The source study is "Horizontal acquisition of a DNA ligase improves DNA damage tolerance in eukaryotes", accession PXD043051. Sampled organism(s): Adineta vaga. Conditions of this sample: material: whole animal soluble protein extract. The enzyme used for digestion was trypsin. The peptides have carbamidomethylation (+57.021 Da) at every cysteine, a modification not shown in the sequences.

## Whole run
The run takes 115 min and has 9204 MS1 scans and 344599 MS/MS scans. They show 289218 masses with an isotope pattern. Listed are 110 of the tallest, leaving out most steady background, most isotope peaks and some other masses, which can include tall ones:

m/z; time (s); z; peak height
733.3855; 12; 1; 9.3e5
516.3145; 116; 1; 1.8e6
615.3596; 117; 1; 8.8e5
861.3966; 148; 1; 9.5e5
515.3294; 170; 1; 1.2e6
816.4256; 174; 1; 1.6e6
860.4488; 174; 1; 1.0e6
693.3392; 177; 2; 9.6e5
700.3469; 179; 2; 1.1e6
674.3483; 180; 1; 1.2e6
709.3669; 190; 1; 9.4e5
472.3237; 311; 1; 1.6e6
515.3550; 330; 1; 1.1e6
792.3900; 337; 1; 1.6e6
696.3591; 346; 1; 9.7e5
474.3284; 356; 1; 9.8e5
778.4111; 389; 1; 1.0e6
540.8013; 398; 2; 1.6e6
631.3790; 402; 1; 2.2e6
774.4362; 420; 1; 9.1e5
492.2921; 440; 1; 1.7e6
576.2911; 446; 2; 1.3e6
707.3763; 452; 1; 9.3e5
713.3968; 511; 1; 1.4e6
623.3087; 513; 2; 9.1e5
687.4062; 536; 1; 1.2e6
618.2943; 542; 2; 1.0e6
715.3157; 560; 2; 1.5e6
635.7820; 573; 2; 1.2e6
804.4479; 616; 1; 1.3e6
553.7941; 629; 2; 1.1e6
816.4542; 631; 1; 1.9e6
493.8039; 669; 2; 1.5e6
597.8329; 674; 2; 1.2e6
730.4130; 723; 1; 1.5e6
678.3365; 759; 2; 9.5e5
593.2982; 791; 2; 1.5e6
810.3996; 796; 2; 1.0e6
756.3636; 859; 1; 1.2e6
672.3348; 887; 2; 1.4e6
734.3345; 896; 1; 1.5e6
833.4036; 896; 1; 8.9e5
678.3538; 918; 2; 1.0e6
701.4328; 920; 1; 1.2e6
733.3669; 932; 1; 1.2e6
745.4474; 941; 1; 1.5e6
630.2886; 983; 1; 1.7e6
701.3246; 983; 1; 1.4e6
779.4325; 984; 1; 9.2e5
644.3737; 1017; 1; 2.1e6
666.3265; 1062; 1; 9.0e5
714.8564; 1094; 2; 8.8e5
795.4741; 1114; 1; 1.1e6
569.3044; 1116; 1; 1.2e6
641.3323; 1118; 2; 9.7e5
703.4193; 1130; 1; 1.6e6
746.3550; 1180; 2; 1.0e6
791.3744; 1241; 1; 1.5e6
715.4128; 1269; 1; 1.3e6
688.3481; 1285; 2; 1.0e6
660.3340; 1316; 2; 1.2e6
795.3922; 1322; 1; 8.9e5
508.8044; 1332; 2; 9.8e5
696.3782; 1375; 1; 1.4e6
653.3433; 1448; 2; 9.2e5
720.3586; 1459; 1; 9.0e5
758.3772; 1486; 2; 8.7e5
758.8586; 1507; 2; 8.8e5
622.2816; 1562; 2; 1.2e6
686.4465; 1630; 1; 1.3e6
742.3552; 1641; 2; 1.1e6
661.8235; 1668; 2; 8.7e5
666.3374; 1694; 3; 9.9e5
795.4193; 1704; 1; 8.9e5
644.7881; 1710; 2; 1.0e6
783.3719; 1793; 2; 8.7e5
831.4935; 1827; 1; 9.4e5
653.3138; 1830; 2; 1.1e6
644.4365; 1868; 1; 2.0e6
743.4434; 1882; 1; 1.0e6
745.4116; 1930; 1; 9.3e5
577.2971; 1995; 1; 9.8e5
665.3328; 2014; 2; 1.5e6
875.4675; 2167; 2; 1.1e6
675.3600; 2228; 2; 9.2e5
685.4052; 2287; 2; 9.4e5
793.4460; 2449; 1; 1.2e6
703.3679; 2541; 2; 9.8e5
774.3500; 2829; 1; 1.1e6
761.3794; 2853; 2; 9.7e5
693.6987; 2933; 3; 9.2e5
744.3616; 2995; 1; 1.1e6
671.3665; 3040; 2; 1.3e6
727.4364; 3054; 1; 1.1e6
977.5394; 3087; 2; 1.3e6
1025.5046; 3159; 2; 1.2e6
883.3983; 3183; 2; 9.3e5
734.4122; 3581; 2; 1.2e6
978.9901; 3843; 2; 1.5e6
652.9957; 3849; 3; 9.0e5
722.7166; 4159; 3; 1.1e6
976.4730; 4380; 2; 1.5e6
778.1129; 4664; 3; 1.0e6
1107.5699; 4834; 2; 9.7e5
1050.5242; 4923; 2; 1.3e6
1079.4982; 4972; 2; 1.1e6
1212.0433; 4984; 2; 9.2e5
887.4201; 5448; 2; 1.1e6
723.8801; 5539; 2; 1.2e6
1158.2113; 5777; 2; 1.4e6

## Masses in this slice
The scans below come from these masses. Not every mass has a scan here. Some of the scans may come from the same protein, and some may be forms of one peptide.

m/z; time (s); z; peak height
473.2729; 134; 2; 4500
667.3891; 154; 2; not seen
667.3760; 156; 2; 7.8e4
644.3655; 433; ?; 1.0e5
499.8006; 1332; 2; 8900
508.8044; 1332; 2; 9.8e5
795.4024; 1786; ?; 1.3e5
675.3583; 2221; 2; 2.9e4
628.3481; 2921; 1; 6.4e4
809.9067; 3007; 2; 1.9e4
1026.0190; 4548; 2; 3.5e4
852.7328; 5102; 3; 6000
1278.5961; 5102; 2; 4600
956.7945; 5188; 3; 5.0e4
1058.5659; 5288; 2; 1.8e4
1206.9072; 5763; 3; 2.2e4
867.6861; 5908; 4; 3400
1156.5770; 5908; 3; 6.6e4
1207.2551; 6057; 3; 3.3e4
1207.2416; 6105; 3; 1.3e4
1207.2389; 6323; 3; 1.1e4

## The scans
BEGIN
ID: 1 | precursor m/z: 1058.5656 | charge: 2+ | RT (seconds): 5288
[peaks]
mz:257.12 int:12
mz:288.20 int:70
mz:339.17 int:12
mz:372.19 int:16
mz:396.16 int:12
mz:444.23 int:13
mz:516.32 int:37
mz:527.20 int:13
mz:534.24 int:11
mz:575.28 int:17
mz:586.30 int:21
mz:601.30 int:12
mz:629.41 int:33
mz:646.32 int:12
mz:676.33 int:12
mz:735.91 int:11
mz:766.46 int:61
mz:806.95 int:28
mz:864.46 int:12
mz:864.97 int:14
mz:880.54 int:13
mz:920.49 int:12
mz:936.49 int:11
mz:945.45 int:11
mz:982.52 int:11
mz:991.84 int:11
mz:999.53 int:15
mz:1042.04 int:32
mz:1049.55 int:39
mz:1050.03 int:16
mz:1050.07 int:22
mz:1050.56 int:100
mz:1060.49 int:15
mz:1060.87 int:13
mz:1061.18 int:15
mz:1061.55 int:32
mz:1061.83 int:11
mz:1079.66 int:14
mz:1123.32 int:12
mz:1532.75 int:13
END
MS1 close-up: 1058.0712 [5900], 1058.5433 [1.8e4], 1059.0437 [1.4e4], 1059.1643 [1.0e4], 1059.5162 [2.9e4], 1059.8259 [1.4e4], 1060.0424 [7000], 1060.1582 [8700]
Annotated peaks:
ion	m/z
y2 +IR	288.20
y4 +ID	516.32
y5 +I	629.41
y6 +H	766.46
y9 +SLI	1079.66
y12 2+ +NYN	735.91
y14 2+ +AA	806.95
y16 2+ +LN	920.49
b5	575.28
b6 +A	646.32
b3-H2O	372.19
prec-H2O 2+	1049.55
prec-NH3 2+	1050.03
NAA internal	257.12
Top hit: EFLNAANYNSLIHIIDIR
Confidence: 0.99
From: Centrosomal protein of 78 kDa (EDS130_LOCUS13235, A0A814EMS0, Adineta ricciae)

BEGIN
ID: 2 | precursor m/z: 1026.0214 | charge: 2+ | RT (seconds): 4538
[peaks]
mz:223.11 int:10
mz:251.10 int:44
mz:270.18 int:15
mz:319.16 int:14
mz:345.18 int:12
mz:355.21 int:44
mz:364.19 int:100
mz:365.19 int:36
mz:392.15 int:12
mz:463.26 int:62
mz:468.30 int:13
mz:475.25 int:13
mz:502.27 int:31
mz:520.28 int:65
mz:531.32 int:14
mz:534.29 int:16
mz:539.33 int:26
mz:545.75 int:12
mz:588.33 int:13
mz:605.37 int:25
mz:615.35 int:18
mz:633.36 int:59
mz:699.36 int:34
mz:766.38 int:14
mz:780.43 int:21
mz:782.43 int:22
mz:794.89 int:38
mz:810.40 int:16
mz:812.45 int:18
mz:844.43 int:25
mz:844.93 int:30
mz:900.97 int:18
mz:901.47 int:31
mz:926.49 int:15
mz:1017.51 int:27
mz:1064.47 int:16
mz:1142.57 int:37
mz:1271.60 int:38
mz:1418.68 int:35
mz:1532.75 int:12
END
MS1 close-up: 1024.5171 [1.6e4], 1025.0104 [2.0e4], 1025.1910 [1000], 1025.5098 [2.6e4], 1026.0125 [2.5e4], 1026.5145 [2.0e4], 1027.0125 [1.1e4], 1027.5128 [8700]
Annotated peaks:
ion	m/z
y3 +HAK	355.21
y4 +I	468.30
y5 +A	539.33
y6 +C	699.36
y7 +L	812.45
y8 +N	926.49
y10 +DT	1142.57
y11 +E	1271.60
y12 +F	1418.68
y13 2+ +L	766.38
y14 2+ +G	794.89
y15 2+ +V	844.43
y16 2+ +L	900.97
b2 +SY	251.10
b3 +L	364.19
b4 +V	463.26
b5 +G	520.28
b6 +L	633.36
b7 +F	780.43
b5-H2O	502.27
b6-H2O	615.35
a2	223.11
a6	605.37
prec-NH3 2+	1017.51
LVG internal	270.18
y15 2+ isotope	844.93
y16 2+ isotope	901.47
Top hit: SYLVGLFEDTNLCAIHAK
Confidence: 0.99
From: Histone H3 (B2ZF73, Adineta vaga)

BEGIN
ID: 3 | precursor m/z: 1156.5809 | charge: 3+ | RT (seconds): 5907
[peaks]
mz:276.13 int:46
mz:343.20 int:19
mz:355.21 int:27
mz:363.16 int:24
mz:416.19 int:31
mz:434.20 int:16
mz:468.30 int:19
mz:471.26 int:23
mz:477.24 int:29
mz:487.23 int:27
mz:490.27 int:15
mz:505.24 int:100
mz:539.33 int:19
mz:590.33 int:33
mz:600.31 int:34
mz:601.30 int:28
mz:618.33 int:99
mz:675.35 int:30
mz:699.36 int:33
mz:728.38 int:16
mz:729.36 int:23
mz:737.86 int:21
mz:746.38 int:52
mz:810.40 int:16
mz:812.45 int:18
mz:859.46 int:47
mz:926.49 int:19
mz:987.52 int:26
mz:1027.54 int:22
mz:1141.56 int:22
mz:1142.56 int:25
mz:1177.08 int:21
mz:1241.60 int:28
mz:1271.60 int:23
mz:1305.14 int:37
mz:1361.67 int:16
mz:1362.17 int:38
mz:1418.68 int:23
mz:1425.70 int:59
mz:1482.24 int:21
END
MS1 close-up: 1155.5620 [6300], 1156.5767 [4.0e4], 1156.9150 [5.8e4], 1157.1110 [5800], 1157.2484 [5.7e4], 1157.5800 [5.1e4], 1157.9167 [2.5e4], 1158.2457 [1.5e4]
Annotated peaks:
ion	m/z
y3 +HAK	355.21
y4 +I	468.30
y5 +A	539.33
y6 +C	699.36
y7 +L	812.45
y8 +N	926.49
y9 +T	1027.54
y10 +D	1142.56
y11 +E	1271.60
y12 +F	1418.68
y23 2+	1305.14
y24 2+ +L	1361.67
y26 2+ +GA	1425.70
y27 2+ +I	1482.24
b2 +FQ	276.13
b3 +S	363.16
b4 +A	434.20
b5 +A	505.24
b6 +I	618.33
b7 +G	675.35
b8 +A	746.38
b9 +L	859.46
b10 +Q	987.52
b4-H2O	416.19
b5-H2O	487.23
b6-H2O	600.31
b6-NH3	601.30
b8-H2O	728.38
b8-NH3	729.36
a5	477.24
a6	590.33
SAAI internal	343.20
y24 2+ isotope	1362.17
Top hit: FQSAAIGALQEASEAYLVSLFEDTNLCAIHAK
Confidence: 0.99
From: a variant or close relative of Histone H3 (B2ZF73, Adineta vaga)

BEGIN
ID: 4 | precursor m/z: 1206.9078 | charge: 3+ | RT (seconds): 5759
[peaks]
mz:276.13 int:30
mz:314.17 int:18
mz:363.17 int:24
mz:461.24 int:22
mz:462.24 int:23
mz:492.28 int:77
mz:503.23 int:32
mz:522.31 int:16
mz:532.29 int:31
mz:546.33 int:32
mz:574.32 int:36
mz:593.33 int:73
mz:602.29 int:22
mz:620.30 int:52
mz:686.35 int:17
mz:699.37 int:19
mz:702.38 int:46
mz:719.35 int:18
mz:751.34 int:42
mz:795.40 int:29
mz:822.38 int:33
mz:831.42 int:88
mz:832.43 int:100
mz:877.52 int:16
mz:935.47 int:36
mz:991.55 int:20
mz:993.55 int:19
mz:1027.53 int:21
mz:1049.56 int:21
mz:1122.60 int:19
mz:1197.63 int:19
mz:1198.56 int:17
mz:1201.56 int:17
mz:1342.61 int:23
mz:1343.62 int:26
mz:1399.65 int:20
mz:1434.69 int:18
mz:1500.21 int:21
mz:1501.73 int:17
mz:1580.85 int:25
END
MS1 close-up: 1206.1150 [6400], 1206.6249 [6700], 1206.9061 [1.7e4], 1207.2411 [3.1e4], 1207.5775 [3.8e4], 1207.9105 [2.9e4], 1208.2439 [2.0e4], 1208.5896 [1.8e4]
Annotated peaks:
ion	m/z
y6	699.37
y9 +TNL	1027.53
y23 2+	1342.61
y25 2+ +AL	1434.69
y26 2+ +M	1500.21
b2 +FQ	276.13
b3 +S	363.17
b6 +SAV	620.30
b7 +M	751.34
b8 +A	822.38
b9 +L	935.47
y5-NH3	522.31
b5-H2O	503.23
b6-H2O	602.29
Top hit: FQSSAVMALQESCESYLVGLFEDTNLCAIHAK
Confidence: 0.90
From: Histone H3 (B2ZF73, Adineta vaga)

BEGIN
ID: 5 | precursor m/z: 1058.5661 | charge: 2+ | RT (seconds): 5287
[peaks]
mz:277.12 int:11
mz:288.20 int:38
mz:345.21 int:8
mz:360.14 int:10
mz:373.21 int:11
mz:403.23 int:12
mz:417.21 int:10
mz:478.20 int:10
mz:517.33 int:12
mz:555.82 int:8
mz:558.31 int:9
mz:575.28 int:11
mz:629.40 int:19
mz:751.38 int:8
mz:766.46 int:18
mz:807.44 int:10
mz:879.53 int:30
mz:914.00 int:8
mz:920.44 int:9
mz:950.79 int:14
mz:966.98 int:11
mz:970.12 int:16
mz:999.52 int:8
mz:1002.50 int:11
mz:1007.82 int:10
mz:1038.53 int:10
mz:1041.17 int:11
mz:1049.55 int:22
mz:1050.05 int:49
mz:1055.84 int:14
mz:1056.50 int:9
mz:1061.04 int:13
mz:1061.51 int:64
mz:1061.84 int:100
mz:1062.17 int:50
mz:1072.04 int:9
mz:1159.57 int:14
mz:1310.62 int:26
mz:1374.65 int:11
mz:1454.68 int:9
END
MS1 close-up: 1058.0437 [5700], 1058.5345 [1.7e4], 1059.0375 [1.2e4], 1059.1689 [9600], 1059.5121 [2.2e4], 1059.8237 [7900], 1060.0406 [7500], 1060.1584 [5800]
The same precursor as scan 1 and at about the same time. The peaks in common include scan 1's b5, y2, y5 and y6.
Annotated peaks:
ion	m/z
y2 +IR	288.20
y3 +D	403.23
y5 +II	629.40
y6 +H	766.46
y7 +I	879.53
b2 +EF	277.12
b5 +LNA	575.28
prec-H2O 2+	1049.55
prec-NH3 2+	1050.05
Top hit: EFLNAANYNSLIHIIDIR
Confidence: 0.90
From: Centrosomal protein of 78 kDa (EDS130_LOCUS13235, A0A814EMS0, Adineta ricciae)

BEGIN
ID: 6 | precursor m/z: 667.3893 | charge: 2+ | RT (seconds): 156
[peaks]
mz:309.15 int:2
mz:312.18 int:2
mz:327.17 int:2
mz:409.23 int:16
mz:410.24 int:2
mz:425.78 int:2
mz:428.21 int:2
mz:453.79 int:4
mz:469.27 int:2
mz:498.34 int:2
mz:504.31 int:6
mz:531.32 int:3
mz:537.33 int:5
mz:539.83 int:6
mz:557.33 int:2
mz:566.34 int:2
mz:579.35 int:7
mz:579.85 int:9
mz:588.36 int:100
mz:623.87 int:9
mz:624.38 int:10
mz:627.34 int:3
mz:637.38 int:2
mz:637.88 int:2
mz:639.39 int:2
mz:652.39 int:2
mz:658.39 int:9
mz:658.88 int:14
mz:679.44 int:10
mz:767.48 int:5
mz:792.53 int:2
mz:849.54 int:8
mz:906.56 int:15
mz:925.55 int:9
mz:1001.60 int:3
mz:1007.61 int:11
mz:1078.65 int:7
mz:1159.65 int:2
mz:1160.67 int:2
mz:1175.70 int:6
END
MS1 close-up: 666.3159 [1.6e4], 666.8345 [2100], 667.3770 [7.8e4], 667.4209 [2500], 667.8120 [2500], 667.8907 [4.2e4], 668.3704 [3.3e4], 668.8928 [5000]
Annotated peaks:
ion	m/z
y2 +HR	312.18
y3 +P	409.23
y4 +K	537.33
y5 +K(+14.02)	679.44
y6 +I	792.53
y7 +G	849.54
y8 +G	906.56
y8 2+	453.79
y9 +T	1007.61
y9 2+	504.31
y10 +A	1078.65
y10 2+	539.83
y11 +P	1175.70
y11 2+	588.36
y12 2+ +A	623.87
b4	327.17
b5 +T	428.21
b10	925.55
b12 +PH	1159.65
y11-H2O 2+	579.35
y11-NH3 2+	579.85
b4-H2O	309.15
prec-H2O 2+	658.39
prec-NH3 2+	658.88
y12 2+ isotope	624.38
Top hit: SAPATGGIK(+14.02)KPHR
Confidence: 0.85
Other candidates: something else, probability 0.15
From: Histone H3 (B2ZF73, Adineta vaga)

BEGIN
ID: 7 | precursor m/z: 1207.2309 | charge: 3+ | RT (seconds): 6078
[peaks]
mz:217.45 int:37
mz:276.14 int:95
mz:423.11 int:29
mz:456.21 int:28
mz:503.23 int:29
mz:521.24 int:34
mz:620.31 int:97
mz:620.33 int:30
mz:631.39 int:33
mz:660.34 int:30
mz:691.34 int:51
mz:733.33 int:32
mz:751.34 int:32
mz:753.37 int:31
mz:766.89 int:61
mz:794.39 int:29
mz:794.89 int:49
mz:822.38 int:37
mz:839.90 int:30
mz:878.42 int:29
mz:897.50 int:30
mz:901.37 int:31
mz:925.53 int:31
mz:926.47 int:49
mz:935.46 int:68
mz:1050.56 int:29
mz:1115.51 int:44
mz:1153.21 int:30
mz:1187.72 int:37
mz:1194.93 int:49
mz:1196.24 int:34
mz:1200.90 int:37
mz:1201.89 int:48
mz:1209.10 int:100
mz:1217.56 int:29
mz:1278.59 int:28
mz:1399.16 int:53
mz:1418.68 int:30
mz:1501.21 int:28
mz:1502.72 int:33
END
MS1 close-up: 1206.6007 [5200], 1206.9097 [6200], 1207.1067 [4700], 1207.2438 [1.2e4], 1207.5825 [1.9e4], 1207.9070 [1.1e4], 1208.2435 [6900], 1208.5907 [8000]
Annotated peaks:
ion	m/z
y8	926.47
y12	1418.68
y14 2+ +GL	794.89
y22 2+	1278.59
y24 2+ +LQ	1399.16
b2 +FQ	276.14
b5 +SSA	521.24
b6 +V	620.31
b7 +M	751.34
b8 +A	822.38
b9 +L	935.46
b5-H2O	503.23
b7-H2O	733.33
a8	794.39
prec-H2O 3+	1200.90
Top hit: FQSSAVMALQESCESYLVGLFEDTNLCAIHAK as its M+1 isotope
Confidence: 0.85
Other candidates: something else, probability 0.15
From: Histone H3 (B2ZF73, Adineta vaga)

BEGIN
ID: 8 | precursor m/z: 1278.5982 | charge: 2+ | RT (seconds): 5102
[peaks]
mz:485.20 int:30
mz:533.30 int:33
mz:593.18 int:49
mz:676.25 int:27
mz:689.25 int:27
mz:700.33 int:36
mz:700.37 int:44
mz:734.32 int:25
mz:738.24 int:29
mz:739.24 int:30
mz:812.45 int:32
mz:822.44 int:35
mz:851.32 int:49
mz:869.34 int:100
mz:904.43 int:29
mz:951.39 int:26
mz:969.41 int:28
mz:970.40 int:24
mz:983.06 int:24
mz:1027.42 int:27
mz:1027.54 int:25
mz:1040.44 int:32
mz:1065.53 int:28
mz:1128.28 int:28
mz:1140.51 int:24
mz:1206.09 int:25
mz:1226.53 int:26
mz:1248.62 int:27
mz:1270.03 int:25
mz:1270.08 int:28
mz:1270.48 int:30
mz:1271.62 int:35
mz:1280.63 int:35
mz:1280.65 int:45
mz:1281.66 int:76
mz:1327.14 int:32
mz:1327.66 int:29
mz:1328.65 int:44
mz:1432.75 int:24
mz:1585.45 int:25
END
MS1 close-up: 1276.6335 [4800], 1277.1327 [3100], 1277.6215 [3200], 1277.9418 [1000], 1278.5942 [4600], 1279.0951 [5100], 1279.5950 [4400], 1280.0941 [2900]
Against scan 2, this peptide measures about 505.15 Da heavier. The peaks in common include that scan's y7 and y11. Shifted by that mass: that scan's b3 to 869.34 (b7 here).
Annotated peaks:
ion	m/z
y7	812.45
y9 +TN	1027.54
y11 +ED	1271.62
b7	869.34
b6-H2O	738.24
b7-H2O	851.32
prec-NH3 2+	1270.08
Top hit: ESCESYLVGLFEDTNLCAIHAK
Confidence: 0.60
Other candidates: something else, probability 0.40
From: Histone H3 (B2ZF73, Adineta vaga), if the peptide is right

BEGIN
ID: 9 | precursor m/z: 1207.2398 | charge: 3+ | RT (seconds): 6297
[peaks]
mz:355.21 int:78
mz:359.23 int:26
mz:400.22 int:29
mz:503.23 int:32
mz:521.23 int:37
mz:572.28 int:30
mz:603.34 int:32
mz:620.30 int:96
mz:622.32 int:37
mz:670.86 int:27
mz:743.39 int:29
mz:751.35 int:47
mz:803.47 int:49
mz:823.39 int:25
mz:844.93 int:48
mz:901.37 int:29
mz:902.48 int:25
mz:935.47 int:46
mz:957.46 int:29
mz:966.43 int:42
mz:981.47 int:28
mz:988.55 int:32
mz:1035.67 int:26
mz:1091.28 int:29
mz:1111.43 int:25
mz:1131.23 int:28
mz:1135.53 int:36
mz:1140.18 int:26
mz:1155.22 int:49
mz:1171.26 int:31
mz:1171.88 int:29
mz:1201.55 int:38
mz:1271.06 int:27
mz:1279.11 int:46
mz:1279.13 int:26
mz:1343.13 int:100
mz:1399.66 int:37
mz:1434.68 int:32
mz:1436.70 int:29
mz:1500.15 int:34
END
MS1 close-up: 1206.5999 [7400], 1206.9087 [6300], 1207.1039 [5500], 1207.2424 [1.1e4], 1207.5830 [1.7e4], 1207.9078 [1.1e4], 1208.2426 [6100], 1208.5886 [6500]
Relative to scan 4, the neutral mass is about 1.00 Da heavier. Recurring here: that scan's b6, b7 and b9. Moved by the same mass, divided by the ion's charge: scan 4's y23 2+ to 1343.13.
Annotated peaks:
ion	m/z
y3 +HAK	355.21
y10 2+	572.28
y15 2+	844.93
y22 2+	1279.11
y23 2+ +Q	1343.13
y24 2+ +L	1399.66
b5	521.23
b6 +V	620.30
b7 +M	751.35
b9 +AL	935.47
b5-H2O	503.23
prec-NH3 3+	1201.55
Top hit: FQSSAVMALQESCESYLVGLFEDTN(+0.98)LCAIHAK
Confidence: 0.70
Other candidates: something else, probability 0.30
From: Histone H3 (B2ZF73, Adineta vaga), if the peptide is right

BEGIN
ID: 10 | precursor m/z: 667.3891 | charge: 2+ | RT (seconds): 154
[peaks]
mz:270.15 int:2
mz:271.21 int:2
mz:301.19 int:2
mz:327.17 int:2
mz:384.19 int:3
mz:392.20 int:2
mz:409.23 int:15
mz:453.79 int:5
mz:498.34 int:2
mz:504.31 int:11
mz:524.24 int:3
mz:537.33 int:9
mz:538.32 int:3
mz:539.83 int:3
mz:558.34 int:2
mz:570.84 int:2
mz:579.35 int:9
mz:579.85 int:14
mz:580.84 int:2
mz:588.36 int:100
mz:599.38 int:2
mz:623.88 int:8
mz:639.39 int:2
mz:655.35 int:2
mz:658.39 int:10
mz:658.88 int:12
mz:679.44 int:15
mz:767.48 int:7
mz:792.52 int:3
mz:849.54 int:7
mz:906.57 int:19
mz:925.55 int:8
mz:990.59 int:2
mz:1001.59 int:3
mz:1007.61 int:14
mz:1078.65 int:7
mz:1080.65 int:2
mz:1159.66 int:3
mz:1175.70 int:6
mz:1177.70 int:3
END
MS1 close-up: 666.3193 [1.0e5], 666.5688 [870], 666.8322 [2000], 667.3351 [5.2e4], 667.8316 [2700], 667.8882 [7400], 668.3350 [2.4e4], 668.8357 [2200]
Same precursor as scan 6 and at about the same time. Recurring here: scan 6's y8 2+, y9, y9 2+, y10, y10 2+, y11, y11 2+ and y12 2+.
Annotated peaks:
ion	m/z
y3 +PHR	409.23
y4 +K	537.33
y5 +K(+14.02)	679.44
y6 +I	792.52
y7 +G	849.54
y8 +G	906.57
y8 2+	453.79
y9 +T	1007.61
y9 2+	504.31
y10 +A	1078.65
y10 2+	539.83
y11 +P	1175.70
y11 2+	588.36
y12 2+ +A	623.88
b4	327.17
b8	655.35
b10 +K(+14.02)K	925.55
b12 +PH	1159.66
y3-NH3	392.20
y9-NH3	990.59
y11-H2O 2+	579.35
y11-NH3 2+	579.85
b7-H2O	524.24
prec-H2O 2+	658.39
prec-NH3 2+	658.88
PAT internal	270.15
K(+14.02)K internal	271.21
PATGG internal	384.19
Top hit: SAPATGGIK(+14.02)KPHR
Confidence: 0.85
Other candidates: something else, probability 0.15
From: Histone H3 (B2ZF73, Adineta vaga)

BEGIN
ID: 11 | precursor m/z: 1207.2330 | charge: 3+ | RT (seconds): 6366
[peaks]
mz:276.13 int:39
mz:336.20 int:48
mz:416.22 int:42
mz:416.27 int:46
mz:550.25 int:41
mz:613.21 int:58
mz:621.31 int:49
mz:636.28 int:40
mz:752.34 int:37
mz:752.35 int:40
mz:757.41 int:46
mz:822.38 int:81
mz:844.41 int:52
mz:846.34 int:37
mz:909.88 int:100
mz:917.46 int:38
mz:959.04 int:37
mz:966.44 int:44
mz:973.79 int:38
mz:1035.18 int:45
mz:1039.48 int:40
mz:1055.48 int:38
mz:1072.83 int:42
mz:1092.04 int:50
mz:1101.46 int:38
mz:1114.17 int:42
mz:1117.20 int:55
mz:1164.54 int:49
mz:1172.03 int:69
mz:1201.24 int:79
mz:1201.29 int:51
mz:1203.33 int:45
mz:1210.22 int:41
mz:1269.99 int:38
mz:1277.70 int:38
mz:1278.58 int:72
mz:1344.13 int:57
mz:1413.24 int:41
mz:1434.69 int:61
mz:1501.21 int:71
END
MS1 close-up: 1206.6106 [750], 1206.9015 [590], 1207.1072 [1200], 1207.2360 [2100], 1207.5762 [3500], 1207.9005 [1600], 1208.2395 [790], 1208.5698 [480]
Annotated peaks: nothing assigned
Top hit: unidentified

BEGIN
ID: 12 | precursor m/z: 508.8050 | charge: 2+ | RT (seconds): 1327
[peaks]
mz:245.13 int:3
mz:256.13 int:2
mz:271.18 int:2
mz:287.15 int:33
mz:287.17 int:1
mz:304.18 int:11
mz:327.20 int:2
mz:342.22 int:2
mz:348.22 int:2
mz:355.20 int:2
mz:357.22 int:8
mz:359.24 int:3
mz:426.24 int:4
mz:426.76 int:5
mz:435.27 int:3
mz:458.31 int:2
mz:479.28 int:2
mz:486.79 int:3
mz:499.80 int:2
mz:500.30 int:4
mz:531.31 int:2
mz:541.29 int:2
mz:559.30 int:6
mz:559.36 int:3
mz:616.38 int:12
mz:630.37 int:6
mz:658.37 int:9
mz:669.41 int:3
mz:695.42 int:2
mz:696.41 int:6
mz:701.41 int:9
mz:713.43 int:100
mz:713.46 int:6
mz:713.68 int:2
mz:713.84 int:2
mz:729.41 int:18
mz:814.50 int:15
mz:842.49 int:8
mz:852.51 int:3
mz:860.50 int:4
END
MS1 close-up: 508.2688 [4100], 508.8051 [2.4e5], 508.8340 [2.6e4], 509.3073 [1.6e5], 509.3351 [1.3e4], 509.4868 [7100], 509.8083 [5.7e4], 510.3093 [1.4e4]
Annotated peaks:
ion	m/z
y3 +ALR	359.24
y4 +V	458.31
y5 +T	559.36
y6 +G	616.38
y7 +P	713.43
y7 2+	357.22
y8 2+ +R	435.27
b2 +FR	304.18
b5 +PGT	559.30
b6 +V	658.37
b7 +A	729.41
b8 +L	842.49
y2-NH3	271.18
y3-NH3	342.22
y7-H2O	695.42
y7-NH3	696.41
y7-H2O 2+	348.22
y8-NH3	852.51
y8-NH3 2+	426.76
b2-NH3	287.15
b5-H2O	541.29
a5	531.31
a6	630.37
a7	701.41
a8	814.50
prec-H2O 2+	499.80
prec-NH3 2+	500.30
PGT internal	256.13
PGTV internal	355.20
PGTVA internal	426.24
Top hit: FRPGTVALR
Confidence: 0.99
From: Histone H3 (B2ZF73, Adineta vaga)

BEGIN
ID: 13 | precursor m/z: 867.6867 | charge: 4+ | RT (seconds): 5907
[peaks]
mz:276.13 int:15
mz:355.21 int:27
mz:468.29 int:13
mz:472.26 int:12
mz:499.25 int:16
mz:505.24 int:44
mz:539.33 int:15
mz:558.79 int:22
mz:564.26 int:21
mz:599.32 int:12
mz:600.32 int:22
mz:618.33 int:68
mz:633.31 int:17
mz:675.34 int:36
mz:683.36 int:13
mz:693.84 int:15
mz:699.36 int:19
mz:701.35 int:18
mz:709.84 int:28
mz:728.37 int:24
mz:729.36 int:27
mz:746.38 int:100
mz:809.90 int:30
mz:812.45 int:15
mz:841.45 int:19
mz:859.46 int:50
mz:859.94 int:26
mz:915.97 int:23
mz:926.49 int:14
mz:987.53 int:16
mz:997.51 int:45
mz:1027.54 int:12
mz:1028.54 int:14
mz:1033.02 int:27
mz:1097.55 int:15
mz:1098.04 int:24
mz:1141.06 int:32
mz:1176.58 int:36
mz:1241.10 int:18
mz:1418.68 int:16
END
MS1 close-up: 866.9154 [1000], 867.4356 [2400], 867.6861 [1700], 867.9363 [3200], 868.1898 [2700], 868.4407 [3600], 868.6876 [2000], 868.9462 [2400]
The same neutral mass as scan 3, in a different charge state and at about the same time. Recurring here: scan 3's y3, y4, y5, y6, y7, y8, y9 and y12.
Annotated peaks:
ion	m/z
y3 +HAK	355.21
y4 +I	468.29
y5 +A	539.33
y6 +C	699.36
y7 +L	812.45
y8 +N	926.49
y9 +T	1027.54
y12 +FED	1418.68
y12 2+	709.84
y14 2+ +SL	809.90
y16 2+ +LV	915.97
y17 2+ +Y	997.51
y18 2+ +A	1033.02
y19 2+ +E	1097.55
y20 2+ +S	1141.06
y21 2+ +A	1176.58
y22 2+ +E	1241.10
b2 +FQ	276.13
b5 +SAA	505.24
b6 +I	618.33
b7 +G	675.34
b8 +A	746.38
b9 +L	859.46
b10 +Q	987.53
b6-H2O	600.32
b8-H2O	728.37
b8-NH3	729.36
b9-H2O	841.45
y9 isotope	1028.54
y19 2+ isotope	1098.04
Top hit: FQSAAIGALQEASEAYLVSLFEDTNLCAIHAK
Confidence: 0.99
From: a variant or close relative of Histone H3 (B2ZF73, Adineta vaga)

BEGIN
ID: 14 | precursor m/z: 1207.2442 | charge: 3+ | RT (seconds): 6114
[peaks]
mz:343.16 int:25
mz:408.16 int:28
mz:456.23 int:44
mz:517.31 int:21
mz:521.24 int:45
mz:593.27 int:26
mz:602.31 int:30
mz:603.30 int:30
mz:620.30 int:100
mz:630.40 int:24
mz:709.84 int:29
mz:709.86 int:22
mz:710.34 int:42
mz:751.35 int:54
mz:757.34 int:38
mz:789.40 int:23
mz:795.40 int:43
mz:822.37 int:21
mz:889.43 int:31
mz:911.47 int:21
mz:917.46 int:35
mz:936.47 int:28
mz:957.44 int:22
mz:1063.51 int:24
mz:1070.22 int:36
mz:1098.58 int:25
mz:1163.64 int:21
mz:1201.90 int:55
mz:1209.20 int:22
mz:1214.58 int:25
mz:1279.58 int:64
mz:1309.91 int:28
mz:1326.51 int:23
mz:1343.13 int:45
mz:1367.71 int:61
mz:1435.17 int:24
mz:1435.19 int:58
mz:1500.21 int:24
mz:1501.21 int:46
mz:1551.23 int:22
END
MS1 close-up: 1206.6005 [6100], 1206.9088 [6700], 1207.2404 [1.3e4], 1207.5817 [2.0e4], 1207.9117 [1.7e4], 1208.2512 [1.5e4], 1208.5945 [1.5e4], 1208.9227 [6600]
Annotated peaks:
ion	m/z
y12 2+	709.84
y26 2+	1500.21
b5	521.24
b6 +V	620.30
b7 +M	751.35
b8 +A	822.37
b10 +LQ	1063.51
b12 +ES	1279.58
b9-H2O	917.46
y12 2+ isotope	710.34
Top hit: FQSSAVMALQESCESYLVGLFEDTNLCAIHAK as its M+1 isotope
Confidence: 0.30
Other candidates: FQSSAVMALQESCESYLVGLFEDTN(+0.98)LCAIHAK, probability 0.20; something else, probability 0.50
The extra dalton could be deamidation or an isotope peak.
From: Histone H3 (B2ZF73, Adineta vaga), if the peptide is right

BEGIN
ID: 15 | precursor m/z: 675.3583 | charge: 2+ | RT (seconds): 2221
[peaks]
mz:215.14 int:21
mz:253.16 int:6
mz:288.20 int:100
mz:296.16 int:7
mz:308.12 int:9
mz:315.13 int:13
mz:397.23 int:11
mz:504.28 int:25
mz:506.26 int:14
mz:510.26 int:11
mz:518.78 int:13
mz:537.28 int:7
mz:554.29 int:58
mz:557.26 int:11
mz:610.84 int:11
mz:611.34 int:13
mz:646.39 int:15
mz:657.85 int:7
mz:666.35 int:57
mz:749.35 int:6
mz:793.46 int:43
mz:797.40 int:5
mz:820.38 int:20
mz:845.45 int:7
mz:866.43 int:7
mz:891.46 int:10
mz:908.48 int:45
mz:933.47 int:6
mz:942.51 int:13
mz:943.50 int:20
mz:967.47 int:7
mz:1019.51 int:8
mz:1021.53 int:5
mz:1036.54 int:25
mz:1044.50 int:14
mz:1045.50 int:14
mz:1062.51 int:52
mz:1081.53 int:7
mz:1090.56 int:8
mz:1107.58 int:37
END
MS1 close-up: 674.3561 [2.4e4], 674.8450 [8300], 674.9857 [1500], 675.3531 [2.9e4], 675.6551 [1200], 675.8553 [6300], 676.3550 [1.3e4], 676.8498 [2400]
Annotated peaks:
ion	m/z
y2 +LR	288.20
y4 +TD	504.28
y5 +K(+14.02)	646.39
y6 +F	793.46
y6 2+	397.23
y7 +D	908.48
y8 +Q	1036.54
y8 2+	518.78
y9 +A	1107.58
y9 2+	554.29
y10 2+ +I	610.84
b5	557.26
b9	1062.51
y7-NH3	891.46
y8-NH3	1019.51
y8-NH3 2+	510.26
y9-NH3	1090.56
b3-H2O	296.16
b9-H2O	1044.50
b9-NH3	1045.50
a2	215.14
prec-H2O 2+	666.35
AQD internal	315.13
DFK(+14.02)T internal	506.26
y10 2+ isotope	611.34
Top hit: EIAQDFK(+14.02)TDLR
Confidence: 0.50
Other candidates: EIAQDFKTD(+14.02)LR, probability 0.40
The site of the modification is ambiguous.
From: Histone H3 (B2ZF73, Adineta vaga)

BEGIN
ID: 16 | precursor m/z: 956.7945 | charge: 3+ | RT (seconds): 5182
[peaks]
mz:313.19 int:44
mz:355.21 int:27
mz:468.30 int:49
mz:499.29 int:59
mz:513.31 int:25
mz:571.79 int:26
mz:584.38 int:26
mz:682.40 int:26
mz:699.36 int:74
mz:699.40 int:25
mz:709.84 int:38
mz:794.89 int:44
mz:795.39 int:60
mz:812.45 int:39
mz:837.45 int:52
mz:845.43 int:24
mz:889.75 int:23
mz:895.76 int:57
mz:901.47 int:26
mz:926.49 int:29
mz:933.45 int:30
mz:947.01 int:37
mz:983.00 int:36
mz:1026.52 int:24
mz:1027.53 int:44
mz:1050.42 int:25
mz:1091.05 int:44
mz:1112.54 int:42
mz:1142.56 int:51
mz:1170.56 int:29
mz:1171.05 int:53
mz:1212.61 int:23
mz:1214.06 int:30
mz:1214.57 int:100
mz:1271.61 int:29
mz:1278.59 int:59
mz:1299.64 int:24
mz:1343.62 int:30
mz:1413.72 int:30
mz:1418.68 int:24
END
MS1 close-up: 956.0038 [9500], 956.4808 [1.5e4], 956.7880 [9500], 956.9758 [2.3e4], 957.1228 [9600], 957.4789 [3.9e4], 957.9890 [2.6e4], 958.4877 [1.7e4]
Compared with scan 2, the neutral mass is about 817.33 Da heavier. Recurring here: scan 2's y4, y6, y7, y8, y10, y11, y12 and y14 2+.
Annotated peaks:
ion	m/z
y3 +HAK	355.21
y4 +I	468.30
y6 +CA	699.36
y7 +L	812.45
y8 +N	926.49
y9 +T	1027.53
y10 +D	1142.56
y10 2+	571.79
y11 +E	1271.61
y12 +F	1418.68
y12 2+	709.84
y14 2+ +GL	794.89
y20 2+	1170.56
y21 2+ +S	1214.06
y22 2+ +E	1278.59
b3 +ALQ	313.19
b9-H2O	1050.42
y14 2+ isotope	795.39
Top hit: ALQESCESYLVGLFEDTNLCAIHAK
Confidence: 0.99
From: Histone H3 (B2ZF73, Adineta vaga)

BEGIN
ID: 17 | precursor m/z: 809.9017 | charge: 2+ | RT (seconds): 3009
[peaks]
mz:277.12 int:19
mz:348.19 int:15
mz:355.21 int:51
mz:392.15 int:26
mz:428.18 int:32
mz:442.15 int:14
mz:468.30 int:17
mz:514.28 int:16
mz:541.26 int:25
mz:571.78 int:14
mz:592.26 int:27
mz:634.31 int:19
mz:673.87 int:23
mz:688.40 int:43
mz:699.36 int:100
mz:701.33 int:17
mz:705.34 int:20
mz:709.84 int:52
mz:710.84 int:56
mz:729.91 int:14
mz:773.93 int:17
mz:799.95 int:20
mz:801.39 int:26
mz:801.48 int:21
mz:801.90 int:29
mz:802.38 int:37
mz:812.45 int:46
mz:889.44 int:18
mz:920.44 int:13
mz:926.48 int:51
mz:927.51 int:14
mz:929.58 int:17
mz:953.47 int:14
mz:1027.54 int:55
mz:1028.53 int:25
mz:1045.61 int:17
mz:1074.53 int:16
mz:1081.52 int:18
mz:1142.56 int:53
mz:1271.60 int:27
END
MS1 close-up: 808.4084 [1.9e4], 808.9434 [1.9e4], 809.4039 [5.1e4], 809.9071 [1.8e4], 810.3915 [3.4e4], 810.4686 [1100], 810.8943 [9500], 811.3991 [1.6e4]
Against scan 13, the neutral mass is about 1848.93 Da lighter. Recurring here: scan 13's y3, y4, y6, y7, y8, y9 and y12 2+.
Annotated peaks:
ion	m/z
y3 +HAK	355.21
y4 +I	468.30
y6 +CA	699.36
y7 +L	812.45
y8 +N	926.48
y9 +T	1027.54
y9 2+	514.28
y10 +D	1142.56
y10 2+	571.78
y11 +E	1271.60
y12 2+ +F	709.84
b3 +SLF	348.19
b5 +ED	592.26
b8 +TNL	920.44
b12 2+	701.33
prec-NH3 2+	801.39
FED internal	392.15
Top hit: SLFEDTNLCAIHAK
Confidence: 0.99
From: a variant or close relative of Histone H3 (B2ZF73, Adineta vaga)

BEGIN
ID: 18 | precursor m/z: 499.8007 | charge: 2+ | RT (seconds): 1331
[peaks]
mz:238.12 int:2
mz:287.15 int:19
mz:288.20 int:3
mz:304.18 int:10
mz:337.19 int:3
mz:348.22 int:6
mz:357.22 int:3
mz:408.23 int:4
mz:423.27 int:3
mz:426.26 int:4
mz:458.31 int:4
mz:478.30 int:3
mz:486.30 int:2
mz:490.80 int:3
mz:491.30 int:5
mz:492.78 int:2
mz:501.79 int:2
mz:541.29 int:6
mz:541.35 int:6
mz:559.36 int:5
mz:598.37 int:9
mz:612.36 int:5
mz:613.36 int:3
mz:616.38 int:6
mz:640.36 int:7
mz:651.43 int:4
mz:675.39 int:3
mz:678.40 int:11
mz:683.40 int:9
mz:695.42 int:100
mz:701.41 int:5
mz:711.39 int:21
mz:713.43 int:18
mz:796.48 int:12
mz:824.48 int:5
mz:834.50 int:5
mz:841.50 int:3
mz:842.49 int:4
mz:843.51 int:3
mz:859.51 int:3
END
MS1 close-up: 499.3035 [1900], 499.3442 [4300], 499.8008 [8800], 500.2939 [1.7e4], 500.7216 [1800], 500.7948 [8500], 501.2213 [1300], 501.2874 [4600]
Annotated peaks: nothing assigned
Top hit: not identified

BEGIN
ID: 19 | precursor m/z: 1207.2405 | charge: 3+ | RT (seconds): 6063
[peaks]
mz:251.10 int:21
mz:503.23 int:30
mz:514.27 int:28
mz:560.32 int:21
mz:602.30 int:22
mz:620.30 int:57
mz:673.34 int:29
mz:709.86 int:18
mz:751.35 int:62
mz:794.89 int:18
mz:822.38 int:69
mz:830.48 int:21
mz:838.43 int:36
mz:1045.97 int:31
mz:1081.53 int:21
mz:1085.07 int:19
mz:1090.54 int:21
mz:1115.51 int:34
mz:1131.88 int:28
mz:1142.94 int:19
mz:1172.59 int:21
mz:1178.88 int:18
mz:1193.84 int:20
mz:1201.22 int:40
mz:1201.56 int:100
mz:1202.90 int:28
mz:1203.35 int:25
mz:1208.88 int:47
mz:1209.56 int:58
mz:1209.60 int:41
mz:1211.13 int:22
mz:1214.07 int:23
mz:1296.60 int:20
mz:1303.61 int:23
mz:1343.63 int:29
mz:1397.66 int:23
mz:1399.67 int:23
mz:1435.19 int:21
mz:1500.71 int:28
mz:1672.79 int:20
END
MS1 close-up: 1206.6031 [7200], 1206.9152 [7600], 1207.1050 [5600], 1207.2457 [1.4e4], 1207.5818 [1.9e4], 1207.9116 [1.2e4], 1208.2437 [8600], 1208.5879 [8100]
Compared with scan 4, the neutral mass is about 1.00 Da heavier. Recurring here: that scan's b6, b7 and b8. Shifted by that mass, divided by the ion's charge: that scan's y25 2+ to 1435.19, y26 2+ to 1500.71.
Annotated peaks:
ion	m/z
y9 2+	514.27
y14 2+	794.89
y19 2+	1090.54
y21 2+ +SC	1214.07
y24 2+ +LQ(+0.98)E	1399.67
y25 2+ +A	1435.19
y26 2+ +M	1500.71
y30 2+	1672.79
b6	620.30
b7 +M	751.35
b8 +A	822.38
y19-H2O 2+	1081.53
b5-H2O	503.23
b6-H2O	602.30
prec-H2O 3+	1201.22
prec-NH3 3+	1201.56
SY internal	251.10
Top hit: FQSSAVMALQ(+0.98)ESCESYLVGLFEDTNLCAIHAK
Confidence: 0.65
Other candidates: FQSSAVMALQESCESYLVGLFEDTNLCAIHAK as its M+1 isotope, probability 0.20; something else, probability 0.15
The extra dalton could be deamidation or an isotope peak.
From: Histone H3 (B2ZF73, Adineta vaga)

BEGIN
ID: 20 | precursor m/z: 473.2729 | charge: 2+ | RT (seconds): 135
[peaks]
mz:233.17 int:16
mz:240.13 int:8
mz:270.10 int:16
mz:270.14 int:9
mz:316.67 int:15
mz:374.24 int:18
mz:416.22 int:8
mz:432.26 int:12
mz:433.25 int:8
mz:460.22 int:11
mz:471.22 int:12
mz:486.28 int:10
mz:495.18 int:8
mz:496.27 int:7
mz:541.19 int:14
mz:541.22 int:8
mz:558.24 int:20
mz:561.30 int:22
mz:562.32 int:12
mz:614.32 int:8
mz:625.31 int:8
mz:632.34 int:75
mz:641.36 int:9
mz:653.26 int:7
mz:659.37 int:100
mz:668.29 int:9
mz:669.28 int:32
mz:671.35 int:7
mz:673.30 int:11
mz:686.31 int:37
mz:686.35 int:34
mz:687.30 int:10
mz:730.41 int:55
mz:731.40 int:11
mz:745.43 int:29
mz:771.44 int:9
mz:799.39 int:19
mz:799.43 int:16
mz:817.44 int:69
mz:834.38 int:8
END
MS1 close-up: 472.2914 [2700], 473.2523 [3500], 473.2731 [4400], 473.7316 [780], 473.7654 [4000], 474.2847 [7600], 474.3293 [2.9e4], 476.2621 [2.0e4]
Annotated peaks:
ion	m/z
y4	374.24
y6 +ST	562.32
y7 +P	659.37
y8 +A	730.41
y9 +S	817.44
b8	686.35
b9 +I	799.43
y7-H2O	641.36
b3-NH3	270.14
Top hit: KSAPSTGGIK
Confidence: 0.99
From: a variant or close relative of Histone H3 (B2ZF73, Adineta vaga)

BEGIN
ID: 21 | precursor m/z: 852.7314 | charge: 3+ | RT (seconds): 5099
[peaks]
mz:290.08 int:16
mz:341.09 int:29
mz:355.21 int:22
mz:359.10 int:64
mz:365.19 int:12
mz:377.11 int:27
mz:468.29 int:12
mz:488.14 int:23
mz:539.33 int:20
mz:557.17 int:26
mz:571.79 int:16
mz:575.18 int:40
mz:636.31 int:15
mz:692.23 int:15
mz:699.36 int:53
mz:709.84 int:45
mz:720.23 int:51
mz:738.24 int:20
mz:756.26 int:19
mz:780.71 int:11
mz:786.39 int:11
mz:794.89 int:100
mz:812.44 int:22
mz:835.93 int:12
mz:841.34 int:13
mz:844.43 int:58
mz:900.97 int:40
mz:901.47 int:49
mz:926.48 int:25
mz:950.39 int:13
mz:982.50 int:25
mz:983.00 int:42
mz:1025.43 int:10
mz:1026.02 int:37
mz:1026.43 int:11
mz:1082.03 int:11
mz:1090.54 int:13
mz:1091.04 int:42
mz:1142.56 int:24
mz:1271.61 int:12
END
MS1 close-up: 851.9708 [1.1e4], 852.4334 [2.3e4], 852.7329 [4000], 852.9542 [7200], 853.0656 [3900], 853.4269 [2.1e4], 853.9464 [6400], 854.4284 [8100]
Against scan 16, the neutral mass is about 312.19 Da lighter. The peaks in common include that scan's y6, y7, y8, y10, y10 2+, y11, y12 2+ and y14 2+.
Annotated peaks:
ion	m/z
y3 +HAK	355.21
y4 +I	468.29
y5 +A	539.33
y6 +C	699.36
y7 +L	812.44
y8 +N	926.48
y10 +DT	1142.56
y10 2+	571.79
y11 +E	1271.61
y11 2+	636.31
y12 2+ +F	709.84
y14 2+ +GL	794.89
y15 2+ +V	844.43
y16 2+ +L	900.97
y17 2+ +Y	982.50
y18 2+ +S	1026.02
y19 2+ +E	1090.54
y20 3+ +C	780.71
b3 +ESC	377.11
b6 +ESY	756.26
b9 +LVG	1025.43
y14-NH3 2+	786.39
y19-NH3 2+	1082.03
b3-H2O	359.10
b4-H2O	488.14
b5-H2O	575.18
b6-H2O	738.24
b8-H2O	950.39
y16 2+ isotope	901.47
y17 2+ isotope	983.00
b9 isotope	1026.43
Top hit: ESCESYLVGLFEDTNLCAIHAK
Confidence: 0.99
From: Histone H3 (B2ZF73, Adineta vaga)

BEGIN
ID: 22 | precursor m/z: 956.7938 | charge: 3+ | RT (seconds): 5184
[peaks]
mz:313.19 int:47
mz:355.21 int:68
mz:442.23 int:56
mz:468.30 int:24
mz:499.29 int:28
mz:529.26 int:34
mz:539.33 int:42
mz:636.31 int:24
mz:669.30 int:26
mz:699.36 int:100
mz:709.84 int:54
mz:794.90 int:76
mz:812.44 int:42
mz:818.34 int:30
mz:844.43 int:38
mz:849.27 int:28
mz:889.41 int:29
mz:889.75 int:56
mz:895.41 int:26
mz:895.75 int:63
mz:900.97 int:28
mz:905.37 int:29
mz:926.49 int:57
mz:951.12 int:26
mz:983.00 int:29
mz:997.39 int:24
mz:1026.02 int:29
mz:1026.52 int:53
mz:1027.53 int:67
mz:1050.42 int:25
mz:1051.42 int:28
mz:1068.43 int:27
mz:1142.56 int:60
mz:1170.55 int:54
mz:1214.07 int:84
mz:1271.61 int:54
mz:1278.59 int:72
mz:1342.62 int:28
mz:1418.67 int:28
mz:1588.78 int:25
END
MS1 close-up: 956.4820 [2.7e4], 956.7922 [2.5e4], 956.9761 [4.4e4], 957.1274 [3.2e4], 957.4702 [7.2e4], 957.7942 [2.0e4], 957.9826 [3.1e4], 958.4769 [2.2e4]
The same precursor as scan 16 and at about the same time. Recurring here: scan 16's y10, y11, y12, y12 2+, y14 2+, y20 2+, y21 2+ and y22 2+.
Annotated peaks:
ion	m/z
y3 +HAK	355.21
y4 +I	468.30
y5 +A	539.33
y6 +C	699.36
y7 +L	812.44
y8 +N	926.49
y9 +T	1027.53
y10 +D	1142.56
y11 +E	1271.61
y11 2+	636.31
y12 +F	1418.67
y12 2+	709.84
y14 +GL	1588.78
y14 2+	794.90
y15 2+ +V	844.43
y16 2+ +L	900.97
y18 2+ +SY	1026.02
y20 2+ +CE	1170.55
y21 2+ +S	1214.07
y22 2+ +E	1278.59
y23 2+ +Q	1342.62
y23 3+	895.41
b3 +ALQ	313.19
b4 +E	442.23
b5 +S	529.26
b7 +CE	818.34
b8 +S	905.37
b9 +Y	1068.43
b9-H2O	1050.42
prec-NH3 3+	951.12
y23 3+ isotope	895.75
y18 2+ isotope	1026.52
b9-H2O isotope	1051.42
Top hit: ALQESCESYLVGLFEDTNLCAIHAK
Confidence: 0.99
From: Histone H3 (B2ZF73, Adineta vaga)

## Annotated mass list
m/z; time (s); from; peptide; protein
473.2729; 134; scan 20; KSAPSTGGIK; a variant or close relative of Histone H3 (B2ZF73)
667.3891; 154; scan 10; SAPATGGIK(+14.02)KPHR; Histone H3 (B2ZF73)
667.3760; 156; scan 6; SAPATGGIK(+14.02)KPHR; Histone H3 (B2ZF73)
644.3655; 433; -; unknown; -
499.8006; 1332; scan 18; unknown; -
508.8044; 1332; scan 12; FRPGTVALR; Histone H3 (B2ZF73)
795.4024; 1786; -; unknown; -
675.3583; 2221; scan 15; EIAQDFK(+14.02)TDLR (site uncertain); Histone H3 (B2ZF73)
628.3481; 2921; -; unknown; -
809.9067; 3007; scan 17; SLFEDTNLCAIHAK; a variant or close relative of Histone H3 (B2ZF73)
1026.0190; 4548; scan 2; SYLVGLFEDTNLCAIHAK; Histone H3 (B2ZF73)
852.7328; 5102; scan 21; ESCESYLVGLFEDTNLCAIHAK; Histone H3 (B2ZF73)
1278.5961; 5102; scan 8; ESCESYLVGLFEDTNLCAIHAK (uncertain); Histone H3 (B2ZF73), if the peptide is right
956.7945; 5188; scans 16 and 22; ALQESCESYLVGLFEDTNLCAIHAK; Histone H3 (B2ZF73)
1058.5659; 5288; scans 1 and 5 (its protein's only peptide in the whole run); EFLNAANYNSLIHIIDIR; Centrosomal protein of 78 kDa (A0A814EMS0) (rests on one peptide)
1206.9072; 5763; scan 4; FQSSAVMALQESCESYLVGLFEDTNLCAIHAK; Histone H3 (B2ZF73)
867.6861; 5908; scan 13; FQSAAIGALQEASEAYLVSLFEDTNLCAIHAK; a variant or close relative of Histone H3 (B2ZF73)
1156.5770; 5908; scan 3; FQSAAIGALQEASEAYLVSLFEDTNLCAIHAK; a variant or close relative of Histone H3 (B2ZF73)
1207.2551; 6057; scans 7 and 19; FQSSAVMALQESCESYLVGLFEDTNLCAIHAK as its M+1 isotope; Histone H3 (B2ZF73)
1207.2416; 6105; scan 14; FQSSAVMALQESCESYLVGLFEDTNLCAIHAK as its M+1 isotope (only a guess); Histone H3 (B2ZF73), if the peptide is right
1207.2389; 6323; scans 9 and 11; FQSSAVMALQESCESYLVGLFEDTN(+0.98)LCAIHAK (uncertain); Histone H3 (B2ZF73), if the peptide is right

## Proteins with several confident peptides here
- Scans 2, 3, 4, 6, 7, 10, 12, 13, 15, 16, 17, 19, 20, 21 and 22: 10 peptides of Histone H3 (B2ZF73, Adineta vaga) or of its close relatives. Scans 8, 9 and 14 may belong here too.